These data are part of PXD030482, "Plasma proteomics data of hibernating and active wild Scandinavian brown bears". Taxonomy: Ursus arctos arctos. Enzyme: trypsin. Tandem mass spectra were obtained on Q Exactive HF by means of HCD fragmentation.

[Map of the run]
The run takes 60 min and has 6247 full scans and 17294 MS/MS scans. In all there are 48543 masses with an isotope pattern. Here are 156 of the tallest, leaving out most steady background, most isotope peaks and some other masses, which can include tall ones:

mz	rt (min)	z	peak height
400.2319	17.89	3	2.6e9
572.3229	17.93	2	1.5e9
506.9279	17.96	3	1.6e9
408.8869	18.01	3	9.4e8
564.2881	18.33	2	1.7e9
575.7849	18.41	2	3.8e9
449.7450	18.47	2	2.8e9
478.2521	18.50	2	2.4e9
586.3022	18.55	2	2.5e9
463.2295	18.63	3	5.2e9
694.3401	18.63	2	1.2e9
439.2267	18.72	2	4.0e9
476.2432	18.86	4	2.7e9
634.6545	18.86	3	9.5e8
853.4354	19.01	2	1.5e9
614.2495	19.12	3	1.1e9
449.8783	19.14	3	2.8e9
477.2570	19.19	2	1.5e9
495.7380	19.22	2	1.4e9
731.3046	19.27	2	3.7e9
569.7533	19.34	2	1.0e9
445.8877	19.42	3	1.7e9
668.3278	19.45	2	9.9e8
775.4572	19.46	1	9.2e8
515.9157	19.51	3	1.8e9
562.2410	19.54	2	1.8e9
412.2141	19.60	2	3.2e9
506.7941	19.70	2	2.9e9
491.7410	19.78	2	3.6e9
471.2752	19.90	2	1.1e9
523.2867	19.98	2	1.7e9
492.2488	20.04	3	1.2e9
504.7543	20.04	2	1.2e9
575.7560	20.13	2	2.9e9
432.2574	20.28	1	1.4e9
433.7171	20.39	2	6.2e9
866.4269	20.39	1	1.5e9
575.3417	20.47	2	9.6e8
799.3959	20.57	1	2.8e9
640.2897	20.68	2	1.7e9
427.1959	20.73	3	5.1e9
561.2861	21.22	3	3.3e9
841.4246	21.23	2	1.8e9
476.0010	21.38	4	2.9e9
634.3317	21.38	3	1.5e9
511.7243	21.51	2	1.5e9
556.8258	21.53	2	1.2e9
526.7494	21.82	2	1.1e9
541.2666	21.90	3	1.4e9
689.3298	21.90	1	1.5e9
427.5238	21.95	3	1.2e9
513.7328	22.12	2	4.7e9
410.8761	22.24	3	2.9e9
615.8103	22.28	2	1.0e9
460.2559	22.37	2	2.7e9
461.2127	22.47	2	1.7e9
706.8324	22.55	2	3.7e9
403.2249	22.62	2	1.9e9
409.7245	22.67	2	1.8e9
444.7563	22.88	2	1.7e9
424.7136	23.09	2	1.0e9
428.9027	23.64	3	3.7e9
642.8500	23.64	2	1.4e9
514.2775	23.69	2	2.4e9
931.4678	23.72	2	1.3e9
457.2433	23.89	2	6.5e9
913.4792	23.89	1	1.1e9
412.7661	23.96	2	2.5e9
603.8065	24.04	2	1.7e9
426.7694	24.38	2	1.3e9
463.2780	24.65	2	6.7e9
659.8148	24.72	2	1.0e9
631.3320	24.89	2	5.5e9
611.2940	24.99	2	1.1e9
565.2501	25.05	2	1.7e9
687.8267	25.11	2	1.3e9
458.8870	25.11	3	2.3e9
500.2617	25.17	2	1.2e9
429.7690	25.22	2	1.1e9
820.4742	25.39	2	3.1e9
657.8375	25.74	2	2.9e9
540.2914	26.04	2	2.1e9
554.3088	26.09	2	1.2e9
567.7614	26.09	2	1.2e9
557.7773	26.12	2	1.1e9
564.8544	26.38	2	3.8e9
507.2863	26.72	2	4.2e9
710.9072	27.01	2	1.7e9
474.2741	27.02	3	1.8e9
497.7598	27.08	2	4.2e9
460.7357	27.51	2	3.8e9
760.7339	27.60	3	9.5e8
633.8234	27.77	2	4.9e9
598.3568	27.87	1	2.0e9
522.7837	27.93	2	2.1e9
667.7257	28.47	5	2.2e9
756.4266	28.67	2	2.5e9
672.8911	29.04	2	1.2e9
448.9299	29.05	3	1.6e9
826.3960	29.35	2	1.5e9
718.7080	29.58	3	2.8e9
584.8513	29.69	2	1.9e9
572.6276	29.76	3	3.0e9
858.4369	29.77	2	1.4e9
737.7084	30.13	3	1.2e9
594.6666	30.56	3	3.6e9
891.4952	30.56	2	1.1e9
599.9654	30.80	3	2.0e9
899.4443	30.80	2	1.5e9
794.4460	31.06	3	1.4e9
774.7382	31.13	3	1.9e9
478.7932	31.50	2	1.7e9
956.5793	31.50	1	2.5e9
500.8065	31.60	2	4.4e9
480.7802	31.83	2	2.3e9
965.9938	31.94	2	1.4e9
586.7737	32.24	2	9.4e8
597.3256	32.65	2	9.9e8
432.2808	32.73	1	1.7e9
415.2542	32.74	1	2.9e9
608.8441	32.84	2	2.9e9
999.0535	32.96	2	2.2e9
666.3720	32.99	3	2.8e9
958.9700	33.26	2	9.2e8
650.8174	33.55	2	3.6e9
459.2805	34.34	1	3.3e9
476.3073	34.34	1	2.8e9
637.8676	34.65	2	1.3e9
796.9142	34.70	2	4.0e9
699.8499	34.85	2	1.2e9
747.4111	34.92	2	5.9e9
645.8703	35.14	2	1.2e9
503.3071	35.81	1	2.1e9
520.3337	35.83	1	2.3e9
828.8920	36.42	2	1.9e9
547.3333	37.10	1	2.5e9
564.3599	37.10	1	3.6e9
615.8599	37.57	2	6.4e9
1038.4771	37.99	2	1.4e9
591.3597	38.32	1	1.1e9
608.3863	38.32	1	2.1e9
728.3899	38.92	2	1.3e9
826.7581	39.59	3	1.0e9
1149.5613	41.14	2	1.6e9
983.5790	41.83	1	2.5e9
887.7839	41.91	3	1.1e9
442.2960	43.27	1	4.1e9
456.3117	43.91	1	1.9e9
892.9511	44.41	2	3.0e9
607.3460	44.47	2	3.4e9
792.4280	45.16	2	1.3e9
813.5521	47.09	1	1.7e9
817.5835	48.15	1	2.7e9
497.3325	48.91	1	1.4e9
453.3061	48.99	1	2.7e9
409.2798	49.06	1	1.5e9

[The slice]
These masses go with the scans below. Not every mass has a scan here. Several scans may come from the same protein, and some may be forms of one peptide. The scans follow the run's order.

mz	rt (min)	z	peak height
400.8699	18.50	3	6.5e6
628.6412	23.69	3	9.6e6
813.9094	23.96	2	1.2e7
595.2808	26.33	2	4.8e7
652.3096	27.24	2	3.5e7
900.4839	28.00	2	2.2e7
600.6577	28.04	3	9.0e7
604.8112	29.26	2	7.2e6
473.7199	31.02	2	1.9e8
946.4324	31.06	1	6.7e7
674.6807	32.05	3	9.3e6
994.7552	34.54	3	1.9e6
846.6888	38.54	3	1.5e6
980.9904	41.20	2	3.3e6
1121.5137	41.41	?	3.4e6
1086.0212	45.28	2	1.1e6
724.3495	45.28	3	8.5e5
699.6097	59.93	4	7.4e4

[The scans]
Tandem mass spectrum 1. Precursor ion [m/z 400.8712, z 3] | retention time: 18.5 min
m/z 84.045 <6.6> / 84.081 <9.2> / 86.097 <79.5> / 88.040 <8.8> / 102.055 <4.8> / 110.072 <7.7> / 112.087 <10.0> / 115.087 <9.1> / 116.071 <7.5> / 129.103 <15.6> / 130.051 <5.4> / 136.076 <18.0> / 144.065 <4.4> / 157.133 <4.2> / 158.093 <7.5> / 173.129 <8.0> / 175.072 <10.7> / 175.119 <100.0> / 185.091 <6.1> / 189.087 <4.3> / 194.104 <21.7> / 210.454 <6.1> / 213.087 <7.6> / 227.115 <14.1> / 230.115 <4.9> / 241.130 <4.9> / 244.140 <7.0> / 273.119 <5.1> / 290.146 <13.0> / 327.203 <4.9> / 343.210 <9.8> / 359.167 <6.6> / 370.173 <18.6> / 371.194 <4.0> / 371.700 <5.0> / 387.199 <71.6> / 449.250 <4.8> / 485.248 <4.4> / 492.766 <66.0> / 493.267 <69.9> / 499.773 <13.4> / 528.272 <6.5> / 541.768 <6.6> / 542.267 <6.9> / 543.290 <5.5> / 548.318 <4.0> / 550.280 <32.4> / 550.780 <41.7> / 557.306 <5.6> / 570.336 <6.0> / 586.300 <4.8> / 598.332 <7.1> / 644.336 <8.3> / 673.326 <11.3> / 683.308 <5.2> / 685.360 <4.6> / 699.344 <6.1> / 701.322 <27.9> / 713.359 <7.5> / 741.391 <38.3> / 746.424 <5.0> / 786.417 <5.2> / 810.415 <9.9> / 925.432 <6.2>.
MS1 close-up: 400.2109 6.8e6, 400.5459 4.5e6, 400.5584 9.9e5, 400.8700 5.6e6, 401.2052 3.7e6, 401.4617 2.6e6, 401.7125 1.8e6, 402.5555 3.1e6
Hits:
  DSTRPSGIPDR	firm
Protein: Ig-like domain-containing protein (A0A452Q966, Ursus americanus)
Fragment ions: 175.119 = y1; 290.146 = y2; 387.199 = y3; 194.104 = y3^2; 557.306 = y5; 644.336 = y6; 741.391 = y7; 449.250 = y8^2; 499.773 = y9^2; 543.290 = y10^2; 701.322 = b7; 158.093 = y1-NH3; 273.119 = y2-NH3; 370.173 = y3-NH3; 683.308 = b7-H2O; 88.040 = a1; 175.072 = a2; 673.326 = a7; 185.091 = internal PS; 189.087 = internal ST; 213.087 = internal PD; 86.097 = L/I immonium; 112.087 = R-NH3 immonium

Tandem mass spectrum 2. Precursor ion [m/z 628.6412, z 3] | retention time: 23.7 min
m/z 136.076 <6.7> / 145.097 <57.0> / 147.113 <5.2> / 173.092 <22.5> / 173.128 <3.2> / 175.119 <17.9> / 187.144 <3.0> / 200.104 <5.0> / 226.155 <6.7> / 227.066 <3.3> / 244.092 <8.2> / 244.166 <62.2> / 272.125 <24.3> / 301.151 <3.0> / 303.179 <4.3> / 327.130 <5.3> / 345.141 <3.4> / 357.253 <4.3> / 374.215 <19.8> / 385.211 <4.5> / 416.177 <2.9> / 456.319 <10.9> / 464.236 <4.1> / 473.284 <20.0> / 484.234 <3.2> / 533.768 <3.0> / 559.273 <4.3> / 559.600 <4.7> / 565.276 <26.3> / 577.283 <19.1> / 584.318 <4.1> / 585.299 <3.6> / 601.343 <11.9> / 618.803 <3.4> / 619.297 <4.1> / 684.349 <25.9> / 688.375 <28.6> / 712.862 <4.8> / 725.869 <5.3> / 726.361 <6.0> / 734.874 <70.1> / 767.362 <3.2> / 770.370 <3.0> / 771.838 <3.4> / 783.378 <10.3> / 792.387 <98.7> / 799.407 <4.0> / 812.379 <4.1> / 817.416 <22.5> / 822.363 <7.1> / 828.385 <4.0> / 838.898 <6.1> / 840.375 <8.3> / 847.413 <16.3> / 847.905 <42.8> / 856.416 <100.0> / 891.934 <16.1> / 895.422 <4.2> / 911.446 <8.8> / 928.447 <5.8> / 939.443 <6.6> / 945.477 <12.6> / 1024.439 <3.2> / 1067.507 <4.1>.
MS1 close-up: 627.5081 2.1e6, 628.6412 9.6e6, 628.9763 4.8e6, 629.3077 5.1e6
Hits: none found

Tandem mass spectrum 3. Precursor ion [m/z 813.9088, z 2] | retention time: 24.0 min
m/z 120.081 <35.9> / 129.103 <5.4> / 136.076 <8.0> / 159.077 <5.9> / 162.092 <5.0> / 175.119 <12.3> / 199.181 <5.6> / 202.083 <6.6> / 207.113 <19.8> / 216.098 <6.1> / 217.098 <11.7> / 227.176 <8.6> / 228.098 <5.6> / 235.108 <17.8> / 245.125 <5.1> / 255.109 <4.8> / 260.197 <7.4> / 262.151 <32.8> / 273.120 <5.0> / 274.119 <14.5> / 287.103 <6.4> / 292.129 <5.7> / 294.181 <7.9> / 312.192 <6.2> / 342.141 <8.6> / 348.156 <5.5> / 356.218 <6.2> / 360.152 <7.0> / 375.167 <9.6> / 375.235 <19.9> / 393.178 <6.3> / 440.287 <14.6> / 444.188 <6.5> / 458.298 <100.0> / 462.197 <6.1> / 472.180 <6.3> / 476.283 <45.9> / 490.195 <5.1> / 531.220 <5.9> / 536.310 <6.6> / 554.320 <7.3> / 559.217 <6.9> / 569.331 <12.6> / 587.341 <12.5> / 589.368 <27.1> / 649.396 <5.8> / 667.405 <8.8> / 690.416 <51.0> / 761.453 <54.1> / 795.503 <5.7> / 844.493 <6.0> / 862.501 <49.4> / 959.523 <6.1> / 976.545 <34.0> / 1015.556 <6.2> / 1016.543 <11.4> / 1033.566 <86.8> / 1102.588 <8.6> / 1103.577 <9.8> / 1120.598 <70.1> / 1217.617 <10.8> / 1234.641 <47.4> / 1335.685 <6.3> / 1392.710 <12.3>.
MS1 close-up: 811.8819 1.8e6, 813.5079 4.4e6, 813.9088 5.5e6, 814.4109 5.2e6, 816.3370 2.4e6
Hits:
  FSGTNSGNTATLTISR	firm
Protein: Ig-like domain-containing protein (A0A452Q966, Ursus americanus)
Fragment ions: 175.119 = y1; 262.151 = y2; 375.235 = y3; 476.283 = y4; 589.368 = y5; 690.416 = y6; 761.453 = y7; 862.501 = y8; 976.545 = y9; 1033.566 = y10; 1120.598 = y11; 1234.641 = y12; 1335.685 = y13; 1392.710 = y14; 235.108 = b2; 292.129 = b3; 393.178 = b4; 245.125 = y2-NH3; 844.493 = y8-H2O; 959.523 = y9-NH3; 1015.556 = y10-H2O; 1016.543 = y10-NH3; 1102.588 = y11-H2O; 1103.577 = y11-NH3; 1217.617 = y12-NH3; 217.098 = b2-H2O; 274.119 = b3-H2O; 375.167 = b4-H2O; 490.195 = b5-NH3; 207.113 = a2; 159.077 = internal GT; 202.083 = internal NS; 216.098 = internal TN; 255.109 = internal GTN-H2O; 273.120 = internal GTN; 360.152 = internal SGTN; 120.081 = F immonium

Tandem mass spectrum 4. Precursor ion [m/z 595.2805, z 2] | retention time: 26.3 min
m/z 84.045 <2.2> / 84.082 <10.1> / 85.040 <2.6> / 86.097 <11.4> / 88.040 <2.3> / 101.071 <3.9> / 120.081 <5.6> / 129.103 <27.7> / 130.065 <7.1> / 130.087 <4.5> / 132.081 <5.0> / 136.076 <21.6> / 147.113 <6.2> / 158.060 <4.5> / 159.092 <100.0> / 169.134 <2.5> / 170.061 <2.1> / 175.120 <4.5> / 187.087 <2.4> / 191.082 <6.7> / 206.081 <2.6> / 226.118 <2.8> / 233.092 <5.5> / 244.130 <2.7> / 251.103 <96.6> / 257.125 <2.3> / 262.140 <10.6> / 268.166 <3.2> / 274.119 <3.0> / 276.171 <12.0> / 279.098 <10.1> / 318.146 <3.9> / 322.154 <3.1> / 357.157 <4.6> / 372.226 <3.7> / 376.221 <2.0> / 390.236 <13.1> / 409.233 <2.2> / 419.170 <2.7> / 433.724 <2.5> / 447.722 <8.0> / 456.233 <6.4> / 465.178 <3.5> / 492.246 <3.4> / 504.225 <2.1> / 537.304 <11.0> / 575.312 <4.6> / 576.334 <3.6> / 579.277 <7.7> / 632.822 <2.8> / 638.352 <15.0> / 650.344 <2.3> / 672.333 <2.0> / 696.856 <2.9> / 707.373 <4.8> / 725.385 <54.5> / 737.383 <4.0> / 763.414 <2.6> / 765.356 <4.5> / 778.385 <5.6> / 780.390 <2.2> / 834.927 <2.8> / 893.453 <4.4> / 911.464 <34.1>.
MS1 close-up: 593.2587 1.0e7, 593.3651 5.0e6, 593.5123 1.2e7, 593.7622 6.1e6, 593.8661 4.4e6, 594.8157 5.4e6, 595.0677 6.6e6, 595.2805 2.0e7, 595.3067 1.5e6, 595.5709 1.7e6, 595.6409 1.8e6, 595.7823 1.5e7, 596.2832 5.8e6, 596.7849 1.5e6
Hits:
  DYWSTFKDK	firm
Protein: Apolipoprotein C-III (APOC3, A0A452S109, Ursus americanus)
Fragment ions: 147.113 = y1; 262.140 = y2; 390.236 = y3; 537.304 = y4; 638.352 = y5; 725.385 = y6; 911.464 = y7; 456.233 = y7^2; 279.098 = b2; 465.178 = b3; 129.103 = y1-H2O; 130.087 = y1-NH3; 244.130 = y2-H2O; 372.226 = y3-H2O; 707.373 = y6-H2O; 893.453 = y7-H2O; 447.722 = y7-NH3^2; 88.040 = a1; 251.103 = a2; 274.119 = internal WS; 276.171 = internal FK; 492.246 = internal TFKD; 84.082 = K-NH3 immonium; 120.081 = F immonium; 136.076 = Y immonium; 159.092 = W immonium

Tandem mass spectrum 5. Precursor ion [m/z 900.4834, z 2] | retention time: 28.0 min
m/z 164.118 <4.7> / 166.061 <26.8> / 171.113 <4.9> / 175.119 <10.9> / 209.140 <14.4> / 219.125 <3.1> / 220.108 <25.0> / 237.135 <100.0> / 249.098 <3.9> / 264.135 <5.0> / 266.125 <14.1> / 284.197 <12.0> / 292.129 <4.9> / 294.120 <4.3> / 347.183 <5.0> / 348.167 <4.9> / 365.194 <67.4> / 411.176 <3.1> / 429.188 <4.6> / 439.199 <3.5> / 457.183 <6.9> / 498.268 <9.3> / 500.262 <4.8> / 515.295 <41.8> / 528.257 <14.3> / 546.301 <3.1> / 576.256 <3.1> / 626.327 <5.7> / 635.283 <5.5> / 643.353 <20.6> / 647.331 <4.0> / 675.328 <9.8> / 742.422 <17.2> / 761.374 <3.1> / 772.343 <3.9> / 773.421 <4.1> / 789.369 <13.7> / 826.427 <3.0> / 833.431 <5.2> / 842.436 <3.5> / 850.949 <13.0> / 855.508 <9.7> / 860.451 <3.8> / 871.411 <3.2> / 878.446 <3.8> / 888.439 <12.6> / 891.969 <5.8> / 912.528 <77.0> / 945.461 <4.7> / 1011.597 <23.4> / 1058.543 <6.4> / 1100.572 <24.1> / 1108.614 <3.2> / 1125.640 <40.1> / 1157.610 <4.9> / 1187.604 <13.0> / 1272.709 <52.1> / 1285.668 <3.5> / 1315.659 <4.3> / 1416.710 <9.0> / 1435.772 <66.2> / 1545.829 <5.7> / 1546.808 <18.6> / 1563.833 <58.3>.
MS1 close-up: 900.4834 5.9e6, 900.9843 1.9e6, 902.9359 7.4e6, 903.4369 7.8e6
Hits:
  VHQYFNVGLVQPGSVR	firm
Protein: Complement C3 (C3, A0A8M1FPW0, Ursus maritimus)
Fragment ions: 175.119 = y1; 515.295 = y5; 643.353 = y6; 742.422 = y7; 855.508 = y8; 912.528 = y9; 1011.597 = y10; 1125.640 = y11; 1272.709 = y12; 1435.772 = y13; 1563.833 = y14; 850.949 = y15^2; 237.135 = b2; 365.194 = b3; 528.257 = b4; 675.328 = b5; 789.369 = b6; 888.439 = b7; 945.461 = b8; 1058.543 = b9; 1157.610 = b10; 1285.668 = b11; 498.268 = y5-NH3; 626.327 = y6-NH3; 1108.614 = y11-NH3; 1545.829 = y14-H2O; 1546.808 = y14-NH3; 773.421 = y14-H2O^2; 842.436 = y15-NH3^2; 219.125 = b2-H2O; 347.183 = b3-H2O; 348.167 = b3-NH3; 772.343 = b6-NH3; 871.411 = b7-NH3; 209.140 = a2; 500.262 = a4; 647.331 = a5; 761.374 = a6; 891.969 = prec-NH3^2; 171.113 = internal GL; 264.135 = internal QY-CO; 266.125 = internal HQ; 292.129 = internal QY; 429.188 = internal HQY; 439.199 = internal QYF; 576.256 = internal HQYF

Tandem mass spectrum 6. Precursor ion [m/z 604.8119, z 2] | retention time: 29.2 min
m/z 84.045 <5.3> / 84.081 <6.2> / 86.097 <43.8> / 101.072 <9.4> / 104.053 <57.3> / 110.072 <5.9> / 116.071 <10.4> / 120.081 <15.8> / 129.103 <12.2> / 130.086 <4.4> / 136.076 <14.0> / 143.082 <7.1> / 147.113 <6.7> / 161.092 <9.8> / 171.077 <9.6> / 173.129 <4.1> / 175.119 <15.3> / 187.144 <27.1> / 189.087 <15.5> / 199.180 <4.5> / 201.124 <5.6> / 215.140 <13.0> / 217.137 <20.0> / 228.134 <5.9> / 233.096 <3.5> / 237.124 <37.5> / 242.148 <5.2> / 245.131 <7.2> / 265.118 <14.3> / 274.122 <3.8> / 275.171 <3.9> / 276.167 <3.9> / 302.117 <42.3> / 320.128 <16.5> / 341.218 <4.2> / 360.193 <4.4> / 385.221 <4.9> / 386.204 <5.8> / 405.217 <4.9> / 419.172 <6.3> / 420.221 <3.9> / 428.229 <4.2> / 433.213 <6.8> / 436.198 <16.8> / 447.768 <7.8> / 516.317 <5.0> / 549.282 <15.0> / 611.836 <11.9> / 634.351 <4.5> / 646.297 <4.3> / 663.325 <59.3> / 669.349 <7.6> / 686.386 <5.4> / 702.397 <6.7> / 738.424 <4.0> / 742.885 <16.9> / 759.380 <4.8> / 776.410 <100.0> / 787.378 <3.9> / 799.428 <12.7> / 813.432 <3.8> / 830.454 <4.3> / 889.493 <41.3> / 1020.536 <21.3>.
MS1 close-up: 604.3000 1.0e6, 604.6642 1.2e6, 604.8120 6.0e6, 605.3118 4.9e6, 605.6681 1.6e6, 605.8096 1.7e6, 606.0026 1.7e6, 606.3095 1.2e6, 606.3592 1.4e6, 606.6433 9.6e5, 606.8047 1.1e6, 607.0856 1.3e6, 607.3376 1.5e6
Hits:
  STMILNIC[Carbamidomethyl]TR	firm
Protein: Complement C3 (C3, A0A8M1FPW0, Ursus maritimus)
Fragment ions: 175.119 = y1; 276.167 = y2; 436.198 = y3; 549.282 = y4; 663.325 = y5; 776.410 = y6; 889.493 = y7; 1020.536 = y8; 189.087 = b2; 320.128 = b3; 433.213 = b4; 419.172 = y3-NH3; 646.297 = y5-NH3; 759.380 = y6-NH3; 171.077 = b2-H2O; 302.117 = b3-H2O; 161.092 = a2; 405.217 = a4; 217.137 = internal MI-CO; 228.134 = internal LN; 233.096 = internal TM; 245.131 = internal MI; 274.122 = internal IC[Carbamidomethyl]; 341.218 = internal ILN; 86.097 = L/I immonium; 104.053 = M immonium

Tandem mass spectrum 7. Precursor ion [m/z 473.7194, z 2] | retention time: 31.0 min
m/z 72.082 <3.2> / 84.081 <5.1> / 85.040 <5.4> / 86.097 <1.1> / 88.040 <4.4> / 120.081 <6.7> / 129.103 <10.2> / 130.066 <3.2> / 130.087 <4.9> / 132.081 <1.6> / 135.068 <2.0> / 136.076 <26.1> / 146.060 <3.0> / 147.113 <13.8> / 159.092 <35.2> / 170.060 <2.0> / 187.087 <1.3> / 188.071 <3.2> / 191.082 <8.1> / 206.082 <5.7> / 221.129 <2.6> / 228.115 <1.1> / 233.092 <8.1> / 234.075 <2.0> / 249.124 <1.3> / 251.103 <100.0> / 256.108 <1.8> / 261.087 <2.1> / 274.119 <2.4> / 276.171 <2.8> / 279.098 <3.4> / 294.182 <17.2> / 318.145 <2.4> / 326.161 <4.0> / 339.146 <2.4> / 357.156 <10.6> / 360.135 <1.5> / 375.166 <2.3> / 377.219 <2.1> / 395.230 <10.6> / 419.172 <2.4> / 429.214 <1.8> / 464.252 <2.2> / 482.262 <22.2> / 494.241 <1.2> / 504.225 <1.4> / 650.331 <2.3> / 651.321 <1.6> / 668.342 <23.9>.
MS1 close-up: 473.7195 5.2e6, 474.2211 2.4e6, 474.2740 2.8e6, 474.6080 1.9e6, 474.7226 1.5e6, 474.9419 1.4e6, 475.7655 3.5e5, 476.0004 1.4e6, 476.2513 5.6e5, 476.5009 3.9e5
Compared with scan 4, this peptide measures about 243.12 Da lighter. The peaks in common include scan 4's b2 and y1. Shifted by that mass: that scan's y4 to 294.182 (y2 here), y5 to 395.230 (y3 here), y6 to 482.262 (y4 here), y7 to 668.342 (y5 here).
Hits:
  DYWSTFK	firm
Protein: Apolipoprotein C-III (APOC3, A0A452S109, Ursus americanus)
Fragment ions: 147.113 = y1; 294.182 = y2; 395.230 = y3; 482.262 = y4; 668.342 = y5; 279.098 = b2; 129.103 = y1-H2O; 130.087 = y1-NH3; 276.171 = y2-H2O; 377.219 = y3-H2O; 464.252 = y4-H2O; 650.331 = y5-H2O; 651.321 = y5-NH3; 326.161 = y5-NH3^2; 261.087 = b2-H2O; 88.040 = a1; 251.103 = a2; 221.129 = internal TF-CO; 249.124 = internal TF; 256.108 = internal WS-H2O; 274.119 = internal WS; 357.156 = internal WST-H2O; 375.166 = internal WST; 84.081 = K-NH3 immonium; 120.081 = F immonium; 136.076 = Y immonium; 159.092 = W immonium

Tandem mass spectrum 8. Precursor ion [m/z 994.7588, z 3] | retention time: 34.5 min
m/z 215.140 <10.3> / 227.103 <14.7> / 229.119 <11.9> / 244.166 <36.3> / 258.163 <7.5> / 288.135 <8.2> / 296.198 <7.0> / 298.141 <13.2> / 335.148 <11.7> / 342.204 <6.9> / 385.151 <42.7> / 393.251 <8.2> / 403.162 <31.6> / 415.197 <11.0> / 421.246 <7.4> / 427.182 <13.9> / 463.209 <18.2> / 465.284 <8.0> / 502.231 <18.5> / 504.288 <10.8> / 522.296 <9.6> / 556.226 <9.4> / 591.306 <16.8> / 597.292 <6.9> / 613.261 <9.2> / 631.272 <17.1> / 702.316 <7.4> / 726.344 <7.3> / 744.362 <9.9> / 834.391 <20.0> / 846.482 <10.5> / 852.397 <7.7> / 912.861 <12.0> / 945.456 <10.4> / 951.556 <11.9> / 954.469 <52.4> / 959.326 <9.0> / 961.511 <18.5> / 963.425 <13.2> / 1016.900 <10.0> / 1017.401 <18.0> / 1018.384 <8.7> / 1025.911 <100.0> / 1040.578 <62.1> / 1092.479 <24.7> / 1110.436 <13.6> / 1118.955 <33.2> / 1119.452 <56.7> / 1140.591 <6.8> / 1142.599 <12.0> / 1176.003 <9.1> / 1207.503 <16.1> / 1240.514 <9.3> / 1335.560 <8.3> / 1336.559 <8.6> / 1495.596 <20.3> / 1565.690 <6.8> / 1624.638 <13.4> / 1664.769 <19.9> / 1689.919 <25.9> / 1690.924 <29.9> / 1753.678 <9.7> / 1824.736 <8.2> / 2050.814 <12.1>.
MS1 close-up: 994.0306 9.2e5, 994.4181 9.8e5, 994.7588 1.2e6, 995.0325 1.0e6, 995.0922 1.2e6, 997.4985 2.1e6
Hits:
  DTWVELWPEAEEC[Carbamidomethyl]QDEENEKQC[Carbamidomethyl]R via the M+2 peak	firm
Protein: Complement C3 (C3, A0A8M1FPW0, Ursus maritimus)
Fragment ions: 335.148 = y2; 463.209 = y3; 591.306 = y4; 834.391 = y6; 963.425 = y7; 1092.479 = y8; 1207.503 = y9; 1335.560 = y10; 1495.596 = y11; 1624.638 = y12; 1753.678 = y13; 912.861 = y14^2; 2050.814 = y16; 1025.911 = y16^2; 1118.955 = y17^2; 403.162 = b3; 502.231 = b4; 631.272 = b5; 744.362 = b6; 1016.900 = y16-H2O^2; 1017.401 = y16-NH3^2; 1110.436 = y17-NH3^2; 385.151 = b3-H2O; 613.261 = b5-H2O; 726.344 = b6-H2O; 227.103 = internal PE; 229.119 = internal VE; 288.135 = internal TW; 298.141 = internal PEA; 342.204 = internal VEL; 415.197 = internal WVE; 427.182 = internal PEAE; 556.226 = internal PEAEE; 1119.452 = y17^2 iso1; 1336.559 = y10 iso1

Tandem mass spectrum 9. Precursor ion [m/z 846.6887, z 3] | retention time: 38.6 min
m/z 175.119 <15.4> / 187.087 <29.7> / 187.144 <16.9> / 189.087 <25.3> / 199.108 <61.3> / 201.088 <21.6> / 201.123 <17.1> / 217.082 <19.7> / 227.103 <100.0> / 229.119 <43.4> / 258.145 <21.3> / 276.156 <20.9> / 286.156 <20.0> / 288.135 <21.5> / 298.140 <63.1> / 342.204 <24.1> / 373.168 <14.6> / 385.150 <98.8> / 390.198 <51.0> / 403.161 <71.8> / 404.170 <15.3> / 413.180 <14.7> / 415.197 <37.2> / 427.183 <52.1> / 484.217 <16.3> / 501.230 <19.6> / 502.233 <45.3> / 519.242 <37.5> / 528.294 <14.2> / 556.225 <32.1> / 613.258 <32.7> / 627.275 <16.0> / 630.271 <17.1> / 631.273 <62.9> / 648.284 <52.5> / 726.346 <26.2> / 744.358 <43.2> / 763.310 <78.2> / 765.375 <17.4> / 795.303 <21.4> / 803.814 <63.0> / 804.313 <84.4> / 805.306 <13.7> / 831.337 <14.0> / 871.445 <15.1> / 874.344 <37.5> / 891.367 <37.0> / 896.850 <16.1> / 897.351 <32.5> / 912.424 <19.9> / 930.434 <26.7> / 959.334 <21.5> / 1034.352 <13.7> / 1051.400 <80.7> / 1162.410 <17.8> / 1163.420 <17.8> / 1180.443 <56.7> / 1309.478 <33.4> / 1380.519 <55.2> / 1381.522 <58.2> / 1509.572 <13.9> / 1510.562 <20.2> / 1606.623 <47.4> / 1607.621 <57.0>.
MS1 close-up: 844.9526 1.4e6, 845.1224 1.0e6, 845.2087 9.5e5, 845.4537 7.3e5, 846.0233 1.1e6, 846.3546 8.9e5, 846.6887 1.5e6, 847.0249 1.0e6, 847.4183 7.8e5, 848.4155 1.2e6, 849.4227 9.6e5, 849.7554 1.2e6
Hits:
  DTWVELWPEAEEC[Carbamidomethyl]QDEENEK via the M+2 peak	firm
Protein: Complement C3 (C3, A0A8M1FPW0, Ursus maritimus)
Fragment ions: 276.156 = y2; 390.198 = y3; 519.242 = y4; 648.284 = y5; 763.310 = y6; 891.367 = y7; 1051.400 = y8; 1180.443 = y9; 1309.478 = y10; 1380.519 = y11; 1509.572 = y12; 1606.623 = y13; 803.814 = y13^2; 896.850 = y14^2; 217.082 = b2; 403.161 = b3; 502.233 = b4; 631.273 = b5; 744.358 = b6; 930.434 = b7; 258.145 = y2-H2O; 373.168 = y3-NH3; 187.087 = y3-NH3^2; 501.230 = y4-H2O; 630.271 = y5-H2O; 874.344 = y7-NH3; 1163.420 = y9-NH3; 795.303 = y13-NH3^2; 385.150 = b3-H2O; 484.217 = b4-H2O; 613.258 = b5-H2O; 726.346 = b6-H2O; 912.424 = b7-H2O; 189.087 = a2; 199.108 = internal PE-CO; 201.088 = internal EA; 201.123 = internal VE-CO; 227.103 = internal PE; 229.119 = internal VE; 286.156 = internal WV; 288.135 = internal TW; 298.140 = internal PEA; 342.204 = internal VEL; 413.180 = internal WPE; 415.197 = internal WVE; 427.183 = internal PEAE; 556.225 = internal PEAEE; 804.313 = y13^2 iso1; 897.351 = y14^2 iso1; 1381.522 = y11 iso1; 1607.621 = y13 iso1

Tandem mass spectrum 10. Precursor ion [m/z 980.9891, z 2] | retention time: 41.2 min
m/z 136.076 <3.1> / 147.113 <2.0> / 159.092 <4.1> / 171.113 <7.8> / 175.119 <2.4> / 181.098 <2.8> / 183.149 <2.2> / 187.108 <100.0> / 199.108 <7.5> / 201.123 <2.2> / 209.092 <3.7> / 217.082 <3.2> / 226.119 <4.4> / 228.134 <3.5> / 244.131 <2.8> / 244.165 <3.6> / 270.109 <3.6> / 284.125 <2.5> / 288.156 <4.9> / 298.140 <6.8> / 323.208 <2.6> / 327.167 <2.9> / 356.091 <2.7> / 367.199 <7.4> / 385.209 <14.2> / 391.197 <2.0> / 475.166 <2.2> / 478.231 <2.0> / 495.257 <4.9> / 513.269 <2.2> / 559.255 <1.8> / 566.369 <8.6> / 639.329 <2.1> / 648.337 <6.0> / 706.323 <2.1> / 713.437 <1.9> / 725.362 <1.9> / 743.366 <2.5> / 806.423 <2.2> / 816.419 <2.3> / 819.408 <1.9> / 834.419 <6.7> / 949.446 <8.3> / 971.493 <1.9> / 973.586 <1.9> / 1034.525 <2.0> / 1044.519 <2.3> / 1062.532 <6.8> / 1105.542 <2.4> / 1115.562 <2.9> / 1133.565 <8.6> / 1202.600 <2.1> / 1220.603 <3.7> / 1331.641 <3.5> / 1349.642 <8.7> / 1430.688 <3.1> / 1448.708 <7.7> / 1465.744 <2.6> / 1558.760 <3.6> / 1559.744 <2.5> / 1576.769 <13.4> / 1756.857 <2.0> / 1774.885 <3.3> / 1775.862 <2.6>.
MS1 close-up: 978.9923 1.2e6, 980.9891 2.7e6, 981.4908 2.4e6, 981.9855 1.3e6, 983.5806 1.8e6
Hits:
  DKFSGLWDLASEVQPTPA	firm
Protein: Apolipoprotein C-III (APOC3, A0A452S109, Ursus americanus)
Fragment ions: 187.108 = y2; 288.156 = y3; 385.209 = y4; 513.269 = y5; 244.131 = b2; 391.197 = b3; 478.231 = b4; 648.337 = b6; 834.419 = b7; 949.446 = b8; 1062.532 = b9; 1133.565 = b10; 1220.603 = b11; 1349.642 = b12; 1448.708 = b13; 1576.769 = b14; 1774.885 = b16; 367.199 = y4-H2O; 495.257 = y5-H2O; 1465.744 = y14-H2O; 226.119 = b2-H2O; 1044.519 = b9-H2O; 1115.562 = b10-H2O; 1202.600 = b11-H2O; 1331.641 = b12-H2O; 1430.688 = b13-H2O; 1558.760 = b14-H2O; 1559.744 = b14-NH3; 1756.857 = b16-H2O; 806.423 = a7; 171.113 = internal GL; 181.098 = internal PT-H2O; 199.108 = internal PT; 217.082 = internal SE; 228.134 = internal VQ; 327.167 = internal QPT; 159.092 = W immonium

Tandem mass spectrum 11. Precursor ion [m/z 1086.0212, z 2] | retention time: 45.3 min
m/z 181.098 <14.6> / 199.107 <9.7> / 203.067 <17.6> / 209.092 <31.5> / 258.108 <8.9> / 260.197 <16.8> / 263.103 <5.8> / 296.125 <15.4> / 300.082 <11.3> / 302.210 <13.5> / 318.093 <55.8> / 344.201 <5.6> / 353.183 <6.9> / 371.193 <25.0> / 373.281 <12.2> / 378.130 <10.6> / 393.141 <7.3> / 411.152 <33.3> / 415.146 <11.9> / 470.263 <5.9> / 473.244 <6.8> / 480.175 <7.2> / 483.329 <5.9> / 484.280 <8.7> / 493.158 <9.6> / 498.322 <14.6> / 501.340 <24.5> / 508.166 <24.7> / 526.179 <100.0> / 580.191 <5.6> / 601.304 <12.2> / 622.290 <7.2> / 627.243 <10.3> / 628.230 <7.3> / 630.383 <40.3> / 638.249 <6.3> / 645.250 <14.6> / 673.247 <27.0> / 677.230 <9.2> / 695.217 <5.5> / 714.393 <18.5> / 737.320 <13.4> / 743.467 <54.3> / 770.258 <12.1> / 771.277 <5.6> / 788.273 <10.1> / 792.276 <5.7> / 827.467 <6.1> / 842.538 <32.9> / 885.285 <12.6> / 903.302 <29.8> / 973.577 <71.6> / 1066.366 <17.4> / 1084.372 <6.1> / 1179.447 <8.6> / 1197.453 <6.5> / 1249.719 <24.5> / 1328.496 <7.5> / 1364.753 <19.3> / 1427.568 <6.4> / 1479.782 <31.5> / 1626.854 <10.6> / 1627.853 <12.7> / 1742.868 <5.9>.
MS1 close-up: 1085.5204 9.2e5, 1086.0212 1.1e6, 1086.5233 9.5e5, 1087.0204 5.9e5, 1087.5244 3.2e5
Hits:
  EPSDDFDDYIMVIEQIIK via the M+1 peak	firm
Protein: Complement C3 (C3, A0A8M1FPW0, Ursus maritimus)
Fragment ions: 260.197 = y2; 373.281 = y3; 501.340 = y4; 630.383 = y5; 743.467 = y6; 842.538 = y7; 973.577 = y8; 1249.719 = y10; 1364.753 = y11; 1479.782 = y12; 1626.854 = y13; 1084.372 = b9; 1197.453 = b10; 1328.496 = b11; 1427.568 = b12; 483.329 = y4-H2O; 209.092 = b2-H2O; 296.125 = b3-H2O; 411.152 = b4-H2O; 526.179 = b5-H2O; 673.247 = b6-H2O; 788.273 = b7-H2O; 903.302 = b8-H2O; 1066.366 = b9-H2O; 1179.447 = b10-H2O; 199.107 = a2; 203.067 = internal SD; 258.108 = internal EQ; 263.103 = internal DF; 300.082 = internal SDD-H2O; 318.093 = internal SDD; 344.201 = internal IMV; 353.183 = internal IEQ-H2O; 371.193 = internal IEQ; 378.130 = internal DDF; 415.146 = internal PSDD; 470.263 = internal VIEQ; 473.244 = internal MVIE; 484.280 = internal IEQI; 493.158 = internal DDFD; 1627.853 = y13 iso1

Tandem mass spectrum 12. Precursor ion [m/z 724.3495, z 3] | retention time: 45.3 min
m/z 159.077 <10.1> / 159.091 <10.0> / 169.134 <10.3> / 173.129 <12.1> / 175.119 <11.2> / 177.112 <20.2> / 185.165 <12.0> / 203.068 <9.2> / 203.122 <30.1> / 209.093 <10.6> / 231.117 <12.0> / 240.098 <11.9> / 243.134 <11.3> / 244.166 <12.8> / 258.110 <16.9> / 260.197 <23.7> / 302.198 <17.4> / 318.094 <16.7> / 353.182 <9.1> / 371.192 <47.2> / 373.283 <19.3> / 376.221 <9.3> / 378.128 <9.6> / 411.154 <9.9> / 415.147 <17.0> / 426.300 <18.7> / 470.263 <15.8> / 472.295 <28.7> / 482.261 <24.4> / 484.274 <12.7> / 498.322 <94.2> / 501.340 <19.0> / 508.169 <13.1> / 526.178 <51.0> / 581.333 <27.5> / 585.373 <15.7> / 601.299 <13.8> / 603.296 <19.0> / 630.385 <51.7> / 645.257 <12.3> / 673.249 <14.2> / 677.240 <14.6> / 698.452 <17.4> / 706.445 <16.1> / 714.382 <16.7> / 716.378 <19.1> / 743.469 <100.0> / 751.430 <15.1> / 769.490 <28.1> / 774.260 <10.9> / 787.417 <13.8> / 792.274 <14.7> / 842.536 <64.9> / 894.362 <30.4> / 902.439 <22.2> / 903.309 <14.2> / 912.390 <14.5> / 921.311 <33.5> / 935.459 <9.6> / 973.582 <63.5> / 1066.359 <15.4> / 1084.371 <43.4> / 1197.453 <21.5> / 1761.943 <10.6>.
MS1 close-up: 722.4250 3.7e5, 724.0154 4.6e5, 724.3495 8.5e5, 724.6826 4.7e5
Hits:
  EPSDDFDDYIMVIEQIIK via the M+1 peak	firm
Protein: Complement C3 (C3, A0A8M1FPW0, Ursus maritimus)
Fragment ions: 260.197 = y2; 373.283 = y3; 501.340 = y4; 630.385 = y5; 743.469 = y6; 842.536 = y7; 973.582 = y8; 921.311 = b8; 1084.371 = b9; 1197.453 = b10; 209.093 = b2-H2O; 411.154 = b4-H2O; 526.178 = b5-H2O; 673.249 = b6-H2O; 903.309 = b8-H2O; 1066.359 = b9-H2O; 318.094 = internal SDD; 353.182 = internal IEQ-H2O; 371.192 = internal IEQ; 378.128 = internal DDF; 415.147 = internal PSDD; 470.263 = internal VIEQ; 484.274 = internal IEQI; 677.240 = internal PSDDFD

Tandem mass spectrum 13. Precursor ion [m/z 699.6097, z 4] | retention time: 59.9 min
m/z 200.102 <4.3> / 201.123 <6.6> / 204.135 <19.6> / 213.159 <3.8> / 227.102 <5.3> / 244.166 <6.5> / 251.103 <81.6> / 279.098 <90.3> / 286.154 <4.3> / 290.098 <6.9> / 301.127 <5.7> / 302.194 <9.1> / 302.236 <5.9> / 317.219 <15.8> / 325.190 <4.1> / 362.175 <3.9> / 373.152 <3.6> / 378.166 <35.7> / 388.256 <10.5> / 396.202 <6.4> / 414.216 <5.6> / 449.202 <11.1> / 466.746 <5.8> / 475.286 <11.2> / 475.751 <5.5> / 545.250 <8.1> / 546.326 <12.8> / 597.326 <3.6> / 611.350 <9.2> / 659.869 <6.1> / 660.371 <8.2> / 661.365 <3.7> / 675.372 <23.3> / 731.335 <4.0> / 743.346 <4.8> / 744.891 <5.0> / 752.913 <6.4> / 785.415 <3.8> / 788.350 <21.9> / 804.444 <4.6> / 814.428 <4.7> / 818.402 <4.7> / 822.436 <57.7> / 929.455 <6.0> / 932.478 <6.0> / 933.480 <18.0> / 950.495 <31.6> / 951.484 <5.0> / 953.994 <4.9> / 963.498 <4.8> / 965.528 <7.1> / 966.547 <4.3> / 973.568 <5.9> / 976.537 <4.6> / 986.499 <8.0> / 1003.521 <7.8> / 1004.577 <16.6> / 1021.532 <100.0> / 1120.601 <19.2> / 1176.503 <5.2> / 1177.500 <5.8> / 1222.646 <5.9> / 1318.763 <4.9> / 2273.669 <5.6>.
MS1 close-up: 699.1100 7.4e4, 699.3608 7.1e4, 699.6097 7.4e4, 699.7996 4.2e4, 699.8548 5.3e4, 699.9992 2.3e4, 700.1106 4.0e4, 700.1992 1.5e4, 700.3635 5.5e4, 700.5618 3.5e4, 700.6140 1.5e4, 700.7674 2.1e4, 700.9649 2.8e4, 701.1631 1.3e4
Hits:
  HYLMWGVSSDLWGEKPNISYIIGK via the M+2 peak	firm
Protein: Complement C3 (C3, A0A8M1FPW0, Ursus maritimus)
Fragment ions: 204.135 = y2; 317.219 = y3; 1004.577 = y9; 659.869 = y12^2; 752.913 = y13^2; 953.994 = y17^2; 1003.521 = y18^2; 301.127 = b2; 414.216 = b3; 545.250 = b4; 731.335 = b5; 788.350 = b6; 1176.503 = b10; 396.202 = b3-H2O; 660.371 = y12^2 iso1; 1177.500 = b10 iso1

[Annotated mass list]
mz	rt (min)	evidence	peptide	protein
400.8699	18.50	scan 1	DSTRPSGIPDR	Ig-like domain-containing protein (A0A452Q966)
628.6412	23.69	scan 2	unlabelled	-
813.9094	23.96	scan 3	FSGTNSGNTATLTISR	Ig-like domain-containing protein (A0A452Q966)
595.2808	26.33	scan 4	DYWSTFKDK	APOC3
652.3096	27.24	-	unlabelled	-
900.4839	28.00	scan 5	VHQYFNVGLVQPGSVR	Complement C3 (A0A8M1FPW0)
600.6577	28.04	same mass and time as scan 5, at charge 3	VHQYFNVGLVQPGSVR	Complement C3 (A0A8M1FPW0)
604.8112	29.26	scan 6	STMILNIC[Carbamidomethyl]TR	Complement C3 (A0A8M1FPW0)
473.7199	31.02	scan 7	DYWSTFK	APOC3
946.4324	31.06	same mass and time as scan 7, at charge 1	DYWSTFK	APOC3
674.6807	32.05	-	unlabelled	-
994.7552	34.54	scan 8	DTWVELWPEAEEC[Carbamidomethyl]QDEENEKQC[Carbamidomethyl]R via the M+2 peak	Complement C3 (A0A8M1FPW0)
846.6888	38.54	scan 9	DTWVELWPEAEEC[Carbamidomethyl]QDEENEK via the M+2 peak	Complement C3 (A0A8M1FPW0)
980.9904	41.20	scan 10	DKFSGLWDLASEVQPTPA	APOC3
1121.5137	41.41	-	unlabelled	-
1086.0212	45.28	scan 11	EPSDDFDDYIMVIEQIIK via the M+1 peak	Complement C3 (A0A8M1FPW0)
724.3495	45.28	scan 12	EPSDDFDDYIMVIEQIIK via the M+1 peak	Complement C3 (A0A8M1FPW0)
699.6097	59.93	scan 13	HYLMWGVSSDLWGEKPNISYIIGK via the M+2 peak	Complement C3 (A0A8M1FPW0)

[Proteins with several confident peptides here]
- Scans 1 and 3: 2 peptides of Ig-like domain-containing protein (A0A452Q966, Ursus americanus). These scans cover residues 52-78 of its 101 residues.
- Scans 4, 7 and 10: 3 peptides of Apolipoprotein C-III (APOC3, A0A452S109, Ursus americanus). These scans cover residues 72-96 of its 100 residues.
- Scans 5, 6, 8, 9, 11, 12 and 13: 6 peptides of Complement C3 (C3, A0A8M1FPW0, Ursus maritimus). These scans cover residues 1383-1392, 1464-1479, 1553-1570 and 1601-1647 of its 1663 residues.